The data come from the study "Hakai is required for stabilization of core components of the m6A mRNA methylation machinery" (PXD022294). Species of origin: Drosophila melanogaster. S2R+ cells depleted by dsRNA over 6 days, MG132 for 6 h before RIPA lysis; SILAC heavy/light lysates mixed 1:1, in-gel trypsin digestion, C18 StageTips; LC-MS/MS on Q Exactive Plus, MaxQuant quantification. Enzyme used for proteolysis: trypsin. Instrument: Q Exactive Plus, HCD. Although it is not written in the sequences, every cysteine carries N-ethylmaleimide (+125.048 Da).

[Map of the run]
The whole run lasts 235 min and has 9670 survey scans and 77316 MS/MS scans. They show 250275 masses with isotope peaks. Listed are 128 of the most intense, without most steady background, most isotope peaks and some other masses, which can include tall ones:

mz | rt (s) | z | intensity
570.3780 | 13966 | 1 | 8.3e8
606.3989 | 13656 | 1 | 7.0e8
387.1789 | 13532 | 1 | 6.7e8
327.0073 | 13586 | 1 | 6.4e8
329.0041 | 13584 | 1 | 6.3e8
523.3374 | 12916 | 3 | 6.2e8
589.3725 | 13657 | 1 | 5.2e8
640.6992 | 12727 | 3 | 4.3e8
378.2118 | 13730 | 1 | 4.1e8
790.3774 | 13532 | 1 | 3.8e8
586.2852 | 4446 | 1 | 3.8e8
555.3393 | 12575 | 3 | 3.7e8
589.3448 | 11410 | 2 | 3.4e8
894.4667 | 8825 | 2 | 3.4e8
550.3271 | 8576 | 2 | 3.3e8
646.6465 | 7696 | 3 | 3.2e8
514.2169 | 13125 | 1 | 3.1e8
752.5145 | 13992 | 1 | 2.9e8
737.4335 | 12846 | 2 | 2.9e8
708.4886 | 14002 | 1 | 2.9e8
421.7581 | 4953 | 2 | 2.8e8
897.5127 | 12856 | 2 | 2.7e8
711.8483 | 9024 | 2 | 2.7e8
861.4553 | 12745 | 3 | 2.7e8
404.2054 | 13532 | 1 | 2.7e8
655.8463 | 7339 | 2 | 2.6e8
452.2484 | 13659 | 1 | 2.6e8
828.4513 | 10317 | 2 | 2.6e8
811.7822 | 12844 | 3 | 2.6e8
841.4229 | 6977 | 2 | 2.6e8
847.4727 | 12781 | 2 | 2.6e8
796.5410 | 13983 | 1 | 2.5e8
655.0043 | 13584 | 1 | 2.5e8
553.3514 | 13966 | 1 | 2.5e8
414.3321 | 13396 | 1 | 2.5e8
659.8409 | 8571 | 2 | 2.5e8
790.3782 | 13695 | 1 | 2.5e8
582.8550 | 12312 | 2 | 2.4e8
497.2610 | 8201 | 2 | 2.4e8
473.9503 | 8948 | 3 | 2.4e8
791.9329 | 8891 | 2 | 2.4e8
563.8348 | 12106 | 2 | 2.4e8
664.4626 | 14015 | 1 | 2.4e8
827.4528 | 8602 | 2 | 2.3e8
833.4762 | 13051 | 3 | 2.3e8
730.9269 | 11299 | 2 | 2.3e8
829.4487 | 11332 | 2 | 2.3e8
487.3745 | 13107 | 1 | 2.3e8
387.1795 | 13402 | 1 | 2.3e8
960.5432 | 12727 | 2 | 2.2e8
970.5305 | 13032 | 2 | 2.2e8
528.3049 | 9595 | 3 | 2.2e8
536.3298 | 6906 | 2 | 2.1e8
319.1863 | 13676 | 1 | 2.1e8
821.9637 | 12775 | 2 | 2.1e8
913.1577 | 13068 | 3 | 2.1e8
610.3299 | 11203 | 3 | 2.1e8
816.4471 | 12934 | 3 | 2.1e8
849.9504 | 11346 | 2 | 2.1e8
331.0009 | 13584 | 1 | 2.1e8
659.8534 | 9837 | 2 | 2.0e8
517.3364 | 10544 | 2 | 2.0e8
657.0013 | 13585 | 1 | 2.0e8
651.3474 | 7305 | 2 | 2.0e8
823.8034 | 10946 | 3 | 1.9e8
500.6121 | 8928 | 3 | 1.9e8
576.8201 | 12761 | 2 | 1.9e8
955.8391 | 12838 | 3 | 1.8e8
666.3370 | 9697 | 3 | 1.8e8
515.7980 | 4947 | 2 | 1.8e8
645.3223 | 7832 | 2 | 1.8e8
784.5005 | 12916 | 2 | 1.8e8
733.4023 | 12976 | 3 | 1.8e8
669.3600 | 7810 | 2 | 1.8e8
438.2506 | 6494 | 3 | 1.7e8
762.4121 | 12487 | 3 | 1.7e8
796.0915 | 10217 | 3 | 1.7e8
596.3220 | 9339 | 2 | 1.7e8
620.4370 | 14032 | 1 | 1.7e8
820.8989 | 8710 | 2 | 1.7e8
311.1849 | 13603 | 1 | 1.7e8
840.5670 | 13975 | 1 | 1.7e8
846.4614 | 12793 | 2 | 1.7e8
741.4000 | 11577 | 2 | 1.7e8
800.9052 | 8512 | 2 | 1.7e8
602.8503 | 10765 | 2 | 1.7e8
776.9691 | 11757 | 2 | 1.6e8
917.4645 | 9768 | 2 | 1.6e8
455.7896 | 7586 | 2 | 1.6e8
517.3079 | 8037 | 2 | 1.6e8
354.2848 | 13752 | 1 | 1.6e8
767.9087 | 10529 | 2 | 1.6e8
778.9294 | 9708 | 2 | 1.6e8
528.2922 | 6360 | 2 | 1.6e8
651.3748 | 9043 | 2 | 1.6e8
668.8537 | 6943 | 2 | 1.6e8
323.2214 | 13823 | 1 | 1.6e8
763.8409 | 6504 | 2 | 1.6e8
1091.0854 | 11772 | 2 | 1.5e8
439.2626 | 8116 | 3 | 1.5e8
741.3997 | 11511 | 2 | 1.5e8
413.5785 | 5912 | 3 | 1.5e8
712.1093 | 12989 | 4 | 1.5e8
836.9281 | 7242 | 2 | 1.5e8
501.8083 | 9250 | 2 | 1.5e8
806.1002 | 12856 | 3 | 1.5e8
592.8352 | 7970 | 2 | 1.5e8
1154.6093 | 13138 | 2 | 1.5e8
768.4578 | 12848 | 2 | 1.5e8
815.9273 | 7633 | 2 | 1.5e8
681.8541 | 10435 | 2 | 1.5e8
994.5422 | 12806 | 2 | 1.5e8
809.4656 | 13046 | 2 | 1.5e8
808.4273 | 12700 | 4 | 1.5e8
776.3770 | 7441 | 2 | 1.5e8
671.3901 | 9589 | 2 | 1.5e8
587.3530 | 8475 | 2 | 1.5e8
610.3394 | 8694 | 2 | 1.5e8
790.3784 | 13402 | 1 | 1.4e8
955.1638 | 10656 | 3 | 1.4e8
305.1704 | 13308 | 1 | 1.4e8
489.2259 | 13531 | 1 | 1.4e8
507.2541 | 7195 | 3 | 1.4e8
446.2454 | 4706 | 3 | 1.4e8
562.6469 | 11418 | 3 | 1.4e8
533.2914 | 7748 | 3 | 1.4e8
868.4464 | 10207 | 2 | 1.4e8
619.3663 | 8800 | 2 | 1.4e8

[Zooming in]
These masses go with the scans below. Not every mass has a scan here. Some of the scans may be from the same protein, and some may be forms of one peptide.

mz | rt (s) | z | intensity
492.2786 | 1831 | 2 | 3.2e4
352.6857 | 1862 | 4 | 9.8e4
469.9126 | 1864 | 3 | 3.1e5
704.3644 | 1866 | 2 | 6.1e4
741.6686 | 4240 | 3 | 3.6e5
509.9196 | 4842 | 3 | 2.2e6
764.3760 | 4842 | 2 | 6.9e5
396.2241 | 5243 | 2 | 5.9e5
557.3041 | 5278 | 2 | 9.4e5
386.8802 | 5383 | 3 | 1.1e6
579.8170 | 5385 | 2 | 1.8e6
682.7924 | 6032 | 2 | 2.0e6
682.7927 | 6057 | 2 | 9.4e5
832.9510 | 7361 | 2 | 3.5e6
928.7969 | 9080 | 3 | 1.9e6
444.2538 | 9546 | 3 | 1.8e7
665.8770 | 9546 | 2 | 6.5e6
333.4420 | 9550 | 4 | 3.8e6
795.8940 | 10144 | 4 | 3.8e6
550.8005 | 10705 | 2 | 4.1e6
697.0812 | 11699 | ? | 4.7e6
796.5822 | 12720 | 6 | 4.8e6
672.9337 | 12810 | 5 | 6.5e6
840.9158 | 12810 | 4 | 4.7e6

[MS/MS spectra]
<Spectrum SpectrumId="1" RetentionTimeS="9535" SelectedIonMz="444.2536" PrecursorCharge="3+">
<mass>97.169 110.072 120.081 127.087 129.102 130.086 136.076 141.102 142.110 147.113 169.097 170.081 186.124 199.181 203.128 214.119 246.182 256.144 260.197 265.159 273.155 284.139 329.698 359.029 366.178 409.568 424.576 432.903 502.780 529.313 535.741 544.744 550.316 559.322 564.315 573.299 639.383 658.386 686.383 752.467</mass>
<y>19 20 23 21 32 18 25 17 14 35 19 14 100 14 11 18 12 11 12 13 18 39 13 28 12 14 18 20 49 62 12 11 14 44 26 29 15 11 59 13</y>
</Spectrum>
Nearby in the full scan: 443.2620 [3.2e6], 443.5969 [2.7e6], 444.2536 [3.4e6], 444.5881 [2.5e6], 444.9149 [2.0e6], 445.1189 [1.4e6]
Peaks accounted for: 147.113 y1, 260.197 y2, 639.383 y5, 752.467 y6, 502.780 y8²⁺, 559.322 y9²⁺, 214.119 b2, 129.102 y1-H2O, 130.086 y1-NH3, 550.316 y9-H2O²⁺, 186.124 a2, 366.178 IDH internal, 110.072 Imm-H
Candidate: NVIDHIEHLLK 0.99
Source protein: Eukaryotic translation initiation factor 4G1, isoform B (eIF4G1, A8DZ29)

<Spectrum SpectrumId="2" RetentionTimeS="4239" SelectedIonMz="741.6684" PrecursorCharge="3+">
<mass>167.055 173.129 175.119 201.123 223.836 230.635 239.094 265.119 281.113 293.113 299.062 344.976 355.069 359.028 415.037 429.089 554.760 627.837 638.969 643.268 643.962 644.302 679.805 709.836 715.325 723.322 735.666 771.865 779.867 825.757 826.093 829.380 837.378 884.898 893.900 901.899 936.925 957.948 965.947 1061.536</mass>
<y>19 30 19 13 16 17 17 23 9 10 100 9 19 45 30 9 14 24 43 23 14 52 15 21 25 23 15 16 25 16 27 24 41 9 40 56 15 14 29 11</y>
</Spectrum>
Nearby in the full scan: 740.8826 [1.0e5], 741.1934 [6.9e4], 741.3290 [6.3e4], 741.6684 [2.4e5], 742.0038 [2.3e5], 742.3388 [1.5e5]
Peaks accounted for: -
Candidate: none found

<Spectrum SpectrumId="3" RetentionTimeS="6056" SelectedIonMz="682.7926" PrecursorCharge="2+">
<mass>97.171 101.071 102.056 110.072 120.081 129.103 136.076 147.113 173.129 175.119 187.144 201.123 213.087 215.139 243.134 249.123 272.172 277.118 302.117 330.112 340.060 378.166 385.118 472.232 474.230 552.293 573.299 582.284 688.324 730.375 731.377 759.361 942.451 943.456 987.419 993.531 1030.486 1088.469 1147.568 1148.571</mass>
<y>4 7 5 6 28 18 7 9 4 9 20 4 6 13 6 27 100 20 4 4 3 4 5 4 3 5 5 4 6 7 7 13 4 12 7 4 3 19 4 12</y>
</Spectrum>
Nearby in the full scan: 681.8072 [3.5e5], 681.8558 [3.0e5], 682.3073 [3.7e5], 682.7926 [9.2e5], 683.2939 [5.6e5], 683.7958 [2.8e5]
Peaks accounted for: 175.119 y1, 272.172 y2, 474.230 y4, 573.299 y5, 688.324 y6, 759.361 y7, 987.419 y8, 1088.469 y9, 277.118 b2, 378.166 b3, 249.123 a2, 213.087 DP internal, 302.117 TC-CO internal, 330.112 TC internal, 102.056 Imm-E, 120.081 Imm-F
Candidate: FETCADVSDPR 0.99
Source protein: Breast carcinoma-amplified sequence 3 homolog (rudhira, Q8SY41)

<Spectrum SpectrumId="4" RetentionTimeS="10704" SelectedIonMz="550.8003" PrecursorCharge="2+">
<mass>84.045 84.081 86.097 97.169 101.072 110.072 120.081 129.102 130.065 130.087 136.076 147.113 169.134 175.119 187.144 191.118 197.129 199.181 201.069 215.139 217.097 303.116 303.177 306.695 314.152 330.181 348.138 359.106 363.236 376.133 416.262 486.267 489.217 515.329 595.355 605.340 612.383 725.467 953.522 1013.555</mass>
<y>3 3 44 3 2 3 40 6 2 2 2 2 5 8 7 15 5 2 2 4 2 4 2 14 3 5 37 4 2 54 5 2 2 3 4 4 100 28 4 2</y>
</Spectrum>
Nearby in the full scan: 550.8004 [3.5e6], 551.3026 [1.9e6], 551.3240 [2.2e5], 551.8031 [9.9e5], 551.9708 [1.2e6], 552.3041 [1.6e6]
Peaks accounted for: 175.119 y1, 303.177 y2, 416.262 y3, 515.329 y4, 612.383 y5, 306.695 y5²⁺, 725.467 y6, 363.236 y6²⁺, 953.522 y7, 376.133 b2, 489.217 b3, 595.355 y5-NH3, 348.138 a2, 169.134 PV-CO internal, 197.129 PV internal, 84.045 Imm-Q-NH3, 86.097 Imm-L/I, 101.072 Imm-Q, 120.081 Imm-F
Candidate: FCIPVLQR 0.99
Source protein: Eukaryotic translation initiation factor 4G1, isoform B (eIF4G1, A8DZ29)

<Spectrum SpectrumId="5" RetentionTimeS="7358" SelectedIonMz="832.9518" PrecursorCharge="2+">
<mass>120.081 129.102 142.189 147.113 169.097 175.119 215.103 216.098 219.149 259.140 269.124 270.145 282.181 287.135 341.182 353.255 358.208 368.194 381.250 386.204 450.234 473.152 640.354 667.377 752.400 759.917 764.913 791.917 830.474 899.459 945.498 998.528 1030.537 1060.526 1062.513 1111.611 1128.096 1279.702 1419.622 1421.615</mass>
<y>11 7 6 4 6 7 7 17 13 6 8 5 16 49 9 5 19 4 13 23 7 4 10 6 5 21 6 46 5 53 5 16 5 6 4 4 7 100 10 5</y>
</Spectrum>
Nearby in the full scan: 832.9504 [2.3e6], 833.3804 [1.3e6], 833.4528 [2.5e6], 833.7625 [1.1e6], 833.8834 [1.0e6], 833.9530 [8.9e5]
Peaks accounted for: 175.119 y1, 899.459 y8, 450.234 y8²⁺, 998.528 y9, 1111.611 y10, 1279.702 y12, 640.354 y12²⁺, 216.098 b3, 287.135 b4, 386.204 b5, 667.377 b8, 269.124 b4-H2O, 368.194 b5-H2O, 259.140 a4, 358.208 a5, 169.097 PA internal, 282.181 PAI internal, 381.250 VPAI internal
Candidate: SGAAVPAIVPPQTVSDR 0.90
Source protein: Breast carcinoma-amplified sequence 3 homolog (rudhira, Q8SY41)
Likely interfering peptide: FVDDEDDGGVELTVR [z=2] - 830.474 y8, 945.498 y9, 1060.526 y10, 1419.622 y13

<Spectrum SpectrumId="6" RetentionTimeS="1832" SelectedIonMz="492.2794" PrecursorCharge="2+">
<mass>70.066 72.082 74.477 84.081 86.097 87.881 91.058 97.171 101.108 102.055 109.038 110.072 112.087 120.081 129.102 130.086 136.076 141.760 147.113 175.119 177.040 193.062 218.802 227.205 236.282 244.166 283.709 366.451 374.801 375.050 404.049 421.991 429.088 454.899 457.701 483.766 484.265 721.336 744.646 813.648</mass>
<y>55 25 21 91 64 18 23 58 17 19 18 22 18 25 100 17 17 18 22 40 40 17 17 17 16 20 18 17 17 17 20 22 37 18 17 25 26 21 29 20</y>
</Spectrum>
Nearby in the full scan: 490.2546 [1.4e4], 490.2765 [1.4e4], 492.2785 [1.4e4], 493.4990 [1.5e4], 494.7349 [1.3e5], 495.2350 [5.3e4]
Peaks accounted for: -
Candidate: no reliable match

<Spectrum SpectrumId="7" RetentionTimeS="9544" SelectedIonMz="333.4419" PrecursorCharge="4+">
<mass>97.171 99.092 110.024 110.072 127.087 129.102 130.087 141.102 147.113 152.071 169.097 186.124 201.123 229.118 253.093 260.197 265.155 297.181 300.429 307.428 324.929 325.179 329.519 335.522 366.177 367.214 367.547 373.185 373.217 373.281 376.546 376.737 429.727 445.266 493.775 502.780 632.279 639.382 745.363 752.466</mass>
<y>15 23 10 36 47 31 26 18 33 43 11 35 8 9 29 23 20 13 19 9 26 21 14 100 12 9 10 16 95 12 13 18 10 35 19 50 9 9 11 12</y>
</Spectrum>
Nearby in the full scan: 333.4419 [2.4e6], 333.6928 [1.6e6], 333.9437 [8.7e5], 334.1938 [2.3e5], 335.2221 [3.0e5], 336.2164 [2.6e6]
The same neutral mass as scan 1, at another charge and at about the same time. Recurring here: that scan's y1, y2, y5, y6 and y8²⁺.
Peaks accounted for: 147.113 y1, 260.197 y2, 373.281 y3, 639.382 y5, 752.466 y6, 376.737 y6²⁺, 445.266 y7²⁺, 297.181 y7³⁺, 502.780 y8²⁺, 335.522 y8³⁺, 373.217 y9³⁺, 129.102 y1-H2O, 130.087 y1-NH3, 493.775 y8-H2O²⁺, 186.124 a2, 201.123 ID-CO internal, 229.118 ID internal, 253.093 DH internal, 366.177 IDH internal, 110.072 Imm-H
Candidate: NVIDHIEHLLK 0.99
Source protein: Eukaryotic translation initiation factor 4G1, isoform B (eIF4G1, A8DZ29)

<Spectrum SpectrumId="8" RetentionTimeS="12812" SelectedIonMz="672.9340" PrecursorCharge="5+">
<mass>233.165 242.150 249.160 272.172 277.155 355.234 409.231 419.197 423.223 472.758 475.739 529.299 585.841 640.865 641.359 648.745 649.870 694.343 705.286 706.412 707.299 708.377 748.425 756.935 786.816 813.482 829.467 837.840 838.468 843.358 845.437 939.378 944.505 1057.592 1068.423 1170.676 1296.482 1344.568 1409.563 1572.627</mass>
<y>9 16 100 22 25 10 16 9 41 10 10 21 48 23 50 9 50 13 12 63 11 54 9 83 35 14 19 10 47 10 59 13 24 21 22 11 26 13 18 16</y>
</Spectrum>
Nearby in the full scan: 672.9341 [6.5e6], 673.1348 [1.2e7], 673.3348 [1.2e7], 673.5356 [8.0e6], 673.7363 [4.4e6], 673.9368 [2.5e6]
Peaks accounted for: 272.172 y2, 409.231 y3, 708.377 y6, 845.437 y7, 423.223 y7²⁺, 944.505 y8, 472.758 y8²⁺, 1057.592 y9, 529.299 y9²⁺, 1170.676 y10, 585.841 y10²⁺, 649.870 y11²⁺, 706.412 y12²⁺, 756.935 y13²⁺, 838.468 y14²⁺, 277.155 b2, 1344.568 b11, 1572.627 b12, 786.816 b12²⁺, 843.358 b13²⁺, 640.865 y11-H2O²⁺, 641.359 y11-NH3²⁺, 748.425 y13-NH3²⁺, 829.467 y14-H2O²⁺, 249.160 a2, 242.150 QL internal, 355.234 LQL internal
Candidate: YIDSNEDHQLECLYTLQLLVHGLEHPR 0.99
Source protein: Eukaryotic translation initiation factor 4G1, isoform B (eIF4G1, A8DZ29)

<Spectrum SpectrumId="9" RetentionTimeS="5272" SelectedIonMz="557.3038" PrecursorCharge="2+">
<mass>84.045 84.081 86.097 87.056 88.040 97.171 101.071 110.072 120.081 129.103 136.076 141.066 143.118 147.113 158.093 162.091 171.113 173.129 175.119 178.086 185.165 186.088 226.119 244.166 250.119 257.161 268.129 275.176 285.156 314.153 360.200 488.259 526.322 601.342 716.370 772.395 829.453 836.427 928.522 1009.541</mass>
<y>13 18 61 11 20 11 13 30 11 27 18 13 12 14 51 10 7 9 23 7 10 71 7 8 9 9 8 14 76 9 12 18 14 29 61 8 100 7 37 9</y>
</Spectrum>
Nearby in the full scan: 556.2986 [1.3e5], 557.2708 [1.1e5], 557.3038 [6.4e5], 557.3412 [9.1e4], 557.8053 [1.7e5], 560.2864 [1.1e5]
Peaks accounted for: 175.119 y1, 360.200 y3, 488.259 y4, 601.342 y5, 716.370 y6, 829.453 y7, 928.522 y8, 186.088 b2, 285.156 b3, 268.129 b3-NH3, 87.056 a1, 158.093 a2, 257.161 a3, 143.118 AV-CO internal, 171.113 AV internal, 84.045 Imm-Q-NH3, 86.097 Imm-L/I, 88.040 Imm-D, 101.071 Imm-Q
Candidate: NAVLDIQANR 0.99
Source protein: Breast carcinoma-amplified sequence 3 homolog (rudhira, Q8SY41)

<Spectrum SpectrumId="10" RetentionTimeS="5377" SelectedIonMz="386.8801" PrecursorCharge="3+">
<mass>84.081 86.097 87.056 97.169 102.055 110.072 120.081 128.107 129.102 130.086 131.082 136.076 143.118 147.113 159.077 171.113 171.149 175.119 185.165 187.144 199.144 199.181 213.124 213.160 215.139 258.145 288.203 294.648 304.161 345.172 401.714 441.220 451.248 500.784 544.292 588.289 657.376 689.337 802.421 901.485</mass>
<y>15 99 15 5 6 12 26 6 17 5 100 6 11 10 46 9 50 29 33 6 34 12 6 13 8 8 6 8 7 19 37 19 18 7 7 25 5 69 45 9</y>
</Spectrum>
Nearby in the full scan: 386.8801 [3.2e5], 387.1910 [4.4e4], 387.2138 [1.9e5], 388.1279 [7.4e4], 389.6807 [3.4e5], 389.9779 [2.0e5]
Peaks accounted for: 175.119 y1, 304.161 y2, 441.220 y3, 588.289 y4, 294.648 y4²⁺, 689.337 y5, 345.172 y5²⁺, 802.421 y6, 401.714 y6²⁺, 901.485 y7, 451.248 y7²⁺, 500.784 y8²⁺, 159.077 b2, 258.145 b3, 131.082 a2, 143.118 AV-CO internal, 171.113 AV internal, 171.149 VV-CO internal, 185.165 VI-CO internal, 187.144 IT-CO internal, 199.144 VV internal, 213.160 VI internal, 215.139 IT internal, 86.097 Imm-L/I, 102.055 Imm-E, 110.072 Imm-H, 120.081 Imm-F
Candidate: SAVVITFHER 0.99
Source protein: Breast carcinoma-amplified sequence 3 homolog (rudhira, Q8SY41)

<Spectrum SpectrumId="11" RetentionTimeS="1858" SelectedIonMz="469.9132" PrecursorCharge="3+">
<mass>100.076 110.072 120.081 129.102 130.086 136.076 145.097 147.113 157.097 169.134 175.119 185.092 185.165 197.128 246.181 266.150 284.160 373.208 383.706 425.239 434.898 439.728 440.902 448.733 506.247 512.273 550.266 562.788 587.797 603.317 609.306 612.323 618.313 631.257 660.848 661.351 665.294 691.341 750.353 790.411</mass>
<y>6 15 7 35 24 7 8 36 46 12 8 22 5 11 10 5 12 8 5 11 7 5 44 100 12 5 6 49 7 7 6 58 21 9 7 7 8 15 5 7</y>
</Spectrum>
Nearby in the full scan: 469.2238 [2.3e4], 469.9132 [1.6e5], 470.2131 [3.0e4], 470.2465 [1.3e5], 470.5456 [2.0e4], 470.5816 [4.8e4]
Peaks accounted for: 147.113 y1, 373.208 y3, 448.733 y7²⁺, 506.247 y8²⁺, 562.788 y9²⁺, 612.323 y10²⁺, 660.848 y11²⁺, 440.902 y11³⁺, 185.092 b2, 284.160 b3, 512.273 b5, 129.102 y1-H2O, 130.086 y1-NH3, 439.728 y7-H2O²⁺, 603.317 y10-H2O²⁺, 266.150 b3-H2O, 157.097 a2, 169.134 PV-CO internal, 197.128 PV internal, 425.239 PVID internal, 110.072 Imm-H, 661.351 y11²⁺ M+1
Candidate: SPVIDHRETPEK 0.99
Source protein: Eukaryotic translation initiation factor 4G1, isoform B (eIF4G1, A8DZ29)

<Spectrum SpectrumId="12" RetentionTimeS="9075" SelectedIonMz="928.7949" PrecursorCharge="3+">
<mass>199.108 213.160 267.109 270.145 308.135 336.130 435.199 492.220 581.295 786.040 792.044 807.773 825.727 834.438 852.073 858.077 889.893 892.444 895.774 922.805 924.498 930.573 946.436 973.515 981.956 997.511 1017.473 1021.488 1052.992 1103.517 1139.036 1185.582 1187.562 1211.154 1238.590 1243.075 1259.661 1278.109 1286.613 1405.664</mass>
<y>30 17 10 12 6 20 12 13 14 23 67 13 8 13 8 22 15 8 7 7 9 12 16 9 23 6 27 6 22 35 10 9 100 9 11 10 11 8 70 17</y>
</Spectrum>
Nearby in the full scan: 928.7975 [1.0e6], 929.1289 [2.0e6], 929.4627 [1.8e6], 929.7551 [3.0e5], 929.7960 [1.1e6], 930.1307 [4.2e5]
Peaks accounted for: 581.295 y5, 892.444 y8, 1021.488 y9, 889.893 y16²⁺, 946.436 y17²⁺, 981.956 y18²⁺, 1017.473 y19²⁺, 1052.992 y20²⁺, 1103.517 y21²⁺, 1139.036 y22²⁺, 1187.562 y23²⁺, 825.727 y24³⁺, 1286.613 y25²⁺, 858.077 y25³⁺, 895.774 y26³⁺, 213.160 b2, 1278.109 y25-NH3²⁺, 199.108 PT internal, 270.145 TPA internal
Candidate: VLPTPATAAALDENGRADEPVDSFAEK 0.90
Source protein: Breast carcinoma-amplified sequence 3 homolog (rudhira, Q8SY41)

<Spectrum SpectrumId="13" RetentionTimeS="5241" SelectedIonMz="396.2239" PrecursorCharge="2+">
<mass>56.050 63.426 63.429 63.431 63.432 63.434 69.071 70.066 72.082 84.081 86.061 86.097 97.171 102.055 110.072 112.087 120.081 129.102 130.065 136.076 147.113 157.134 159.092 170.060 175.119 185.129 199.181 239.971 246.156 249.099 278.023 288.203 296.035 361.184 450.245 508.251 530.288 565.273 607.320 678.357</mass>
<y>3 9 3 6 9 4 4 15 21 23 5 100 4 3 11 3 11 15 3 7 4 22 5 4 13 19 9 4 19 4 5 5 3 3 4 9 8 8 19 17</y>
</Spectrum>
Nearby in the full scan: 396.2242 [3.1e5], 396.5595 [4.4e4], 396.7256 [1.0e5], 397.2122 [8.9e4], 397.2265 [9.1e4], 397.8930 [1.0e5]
Peaks accounted for: 175.119 y1, 246.156 y2, 361.184 y3, 508.251 y4, 607.320 y5, 678.357 y6, 185.129 b2, 157.134 a2, 72.082 Imm-V, 86.097 Imm-L/I, 112.087 Imm-R-NH3, 120.081 Imm-F
Candidate: IAVFDAR 0.99
Source protein: Breast carcinoma-amplified sequence 3 homolog (rudhira, Q8SY41)

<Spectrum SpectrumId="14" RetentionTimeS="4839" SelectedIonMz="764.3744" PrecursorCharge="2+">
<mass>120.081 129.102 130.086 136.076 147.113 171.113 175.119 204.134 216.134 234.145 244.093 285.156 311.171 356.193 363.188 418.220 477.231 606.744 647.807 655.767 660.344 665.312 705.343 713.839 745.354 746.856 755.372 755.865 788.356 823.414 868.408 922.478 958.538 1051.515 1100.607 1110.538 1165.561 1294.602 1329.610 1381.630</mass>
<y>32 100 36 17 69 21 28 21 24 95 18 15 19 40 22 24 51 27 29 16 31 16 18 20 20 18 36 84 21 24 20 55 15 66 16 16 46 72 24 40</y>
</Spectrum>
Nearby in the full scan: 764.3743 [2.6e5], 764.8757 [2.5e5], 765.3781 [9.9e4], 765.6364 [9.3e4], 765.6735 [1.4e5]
Peaks accounted for: 147.113 y1, 234.145 y2, 363.188 y3, 477.231 y4, 705.343 y6, 868.408 y7, 1110.538 y9, 418.220 b3, 660.344 b5, 823.414 b6, 922.478 b7, 1051.515 b8, 1165.561 b9, 1294.602 b10, 647.807 b10²⁺, 1381.630 b11, 129.102 y1-H2O, 130.086 y1-NH3, 216.134 y2-H2O, 755.372 prec-H2O²⁺, 755.865 prec-NH3²⁺, 244.093 EN internal, 120.081 Imm-F, 136.076 Imm-Y
Candidate: FNRLEYVENESK 0.99
Source protein: Eukaryotic translation initiation factor 4G1, isoform B (eIF4G1, A8DZ29)

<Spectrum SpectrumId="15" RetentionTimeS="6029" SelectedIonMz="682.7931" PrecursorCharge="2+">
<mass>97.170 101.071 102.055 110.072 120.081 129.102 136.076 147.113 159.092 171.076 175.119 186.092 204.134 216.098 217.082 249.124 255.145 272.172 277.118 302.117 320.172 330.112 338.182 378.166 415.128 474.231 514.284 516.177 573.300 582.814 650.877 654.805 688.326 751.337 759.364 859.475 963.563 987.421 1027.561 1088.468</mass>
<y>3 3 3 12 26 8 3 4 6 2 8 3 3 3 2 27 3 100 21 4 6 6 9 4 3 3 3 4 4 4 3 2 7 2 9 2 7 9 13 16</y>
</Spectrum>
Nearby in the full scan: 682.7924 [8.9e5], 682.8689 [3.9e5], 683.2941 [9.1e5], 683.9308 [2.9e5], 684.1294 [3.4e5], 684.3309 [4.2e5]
Same precursor as scan 3 and at about the same time. Recurring here: that scan's y1, y2, y4, y5, y6, y7, y8 and y9.
Peaks accounted for: 175.119 y1, 272.172 y2, 474.231 y4, 573.300 y5, 688.326 y6, 759.364 y7, 987.421 y8, 1088.468 y9, 277.118 b2, 378.166 b3, 255.145 y2-NH3, 249.124 a2, 302.117 TC-CO internal, 330.112 TC internal, 415.128 CAD internal, 516.177 TCAD internal, 102.055 Imm-E, 120.081 Imm-F
Candidate: FETCADVSDPR 0.99
Source protein: Breast carcinoma-amplified sequence 3 homolog (rudhira, Q8SY41)

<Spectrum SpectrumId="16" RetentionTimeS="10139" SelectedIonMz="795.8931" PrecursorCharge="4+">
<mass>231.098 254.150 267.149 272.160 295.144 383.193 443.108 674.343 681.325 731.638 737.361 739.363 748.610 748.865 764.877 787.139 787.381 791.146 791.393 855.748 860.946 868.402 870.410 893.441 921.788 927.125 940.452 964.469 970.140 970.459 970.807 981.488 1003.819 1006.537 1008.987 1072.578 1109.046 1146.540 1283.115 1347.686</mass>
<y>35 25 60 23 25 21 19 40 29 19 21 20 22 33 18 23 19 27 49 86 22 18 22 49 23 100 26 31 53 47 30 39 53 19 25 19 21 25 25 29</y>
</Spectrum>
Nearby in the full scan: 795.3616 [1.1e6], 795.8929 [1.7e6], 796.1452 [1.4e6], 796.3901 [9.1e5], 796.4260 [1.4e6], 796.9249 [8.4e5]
Peaks accounted for: 739.363 y6, 868.402 y7, 981.488 y8, 737.361 y12²⁺, 940.452 y15²⁺, 1008.987 y16²⁺, 1109.046 y18²⁺, 1283.115 y21²⁺, 855.748 y21³⁺, 893.441 y22³⁺, 927.125 y23³⁺, 970.140 y24³⁺, 1003.819 y25³⁺, 272.160 b3, 964.469 y8-NH3, 254.150 b3-H2O, 383.193 b4-H2O, 791.146 prec-H2O⁴⁺, 791.393 prec-NH3⁴⁺, 231.098 TE internal
Candidate: GLTETLSNFSIHYKDNSYKLESETFQK as its M+1 isotope 0.85
Source protein: Eukaryotic translation initiation factor 4G1, isoform B (eIF4G1, A8DZ29)

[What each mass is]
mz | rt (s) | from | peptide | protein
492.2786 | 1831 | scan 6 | not assigned | -
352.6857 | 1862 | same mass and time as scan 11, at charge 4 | SPVIDHRETPEK | eIF4G1
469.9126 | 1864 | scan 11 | SPVIDHRETPEK | eIF4G1
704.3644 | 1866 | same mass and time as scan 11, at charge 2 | SPVIDHRETPEK | eIF4G1
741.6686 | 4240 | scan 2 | not assigned | -
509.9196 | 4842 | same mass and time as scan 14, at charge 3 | FNRLEYVENESK | eIF4G1
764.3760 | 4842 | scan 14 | FNRLEYVENESK | eIF4G1
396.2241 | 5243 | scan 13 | IAVFDAR | rudhira
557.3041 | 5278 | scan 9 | NAVLDIQANR | rudhira
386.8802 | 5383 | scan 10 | SAVVITFHER | rudhira
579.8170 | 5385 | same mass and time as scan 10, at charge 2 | SAVVITFHER | rudhira
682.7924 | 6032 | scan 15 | FETCADVSDPR | rudhira
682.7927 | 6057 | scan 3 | FETCADVSDPR | rudhira
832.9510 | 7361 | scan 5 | SGAAVPAIVPPQTVSDR | rudhira
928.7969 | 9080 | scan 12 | VLPTPATAAALDENGRADEPVDSFAEK | rudhira
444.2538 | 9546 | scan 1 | NVIDHIEHLLK | eIF4G1
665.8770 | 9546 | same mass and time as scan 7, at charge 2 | NVIDHIEHLLK | eIF4G1
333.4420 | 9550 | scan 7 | NVIDHIEHLLK | eIF4G1
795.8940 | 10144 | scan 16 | GLTETLSNFSIHYKDNSYKLESETFQK as its M+1 isotope | eIF4G1
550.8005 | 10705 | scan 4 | FCIPVLQR | eIF4G1
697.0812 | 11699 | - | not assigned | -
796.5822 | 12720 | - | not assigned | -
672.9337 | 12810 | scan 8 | YIDSNEDHQLECLYTLQLLVHGLEHPR | eIF4G1
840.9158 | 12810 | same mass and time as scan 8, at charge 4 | YIDSNEDHQLECLYTLQLLVHGLEHPR | eIF4G1

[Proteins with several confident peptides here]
- Scans 1, 4, 7, 8, 11, 14 and 16: 6 peptides of Eukaryotic translation initiation factor 4G1, isoform B (eIF4G1, A8DZ29). These scans cover residues 1741-1764, 1768-1778 and 1804-1865 of its 1919 residues.
- Scans 3, 5, 9, 10, 12, 13 and 15: 6 peptides of Breast carcinoma-amplified sequence 3 homolog (rudhira, Q8SY41). These scans cover residues 38-54, 86-96, 148-174 and 249-275 of its 1122 residues.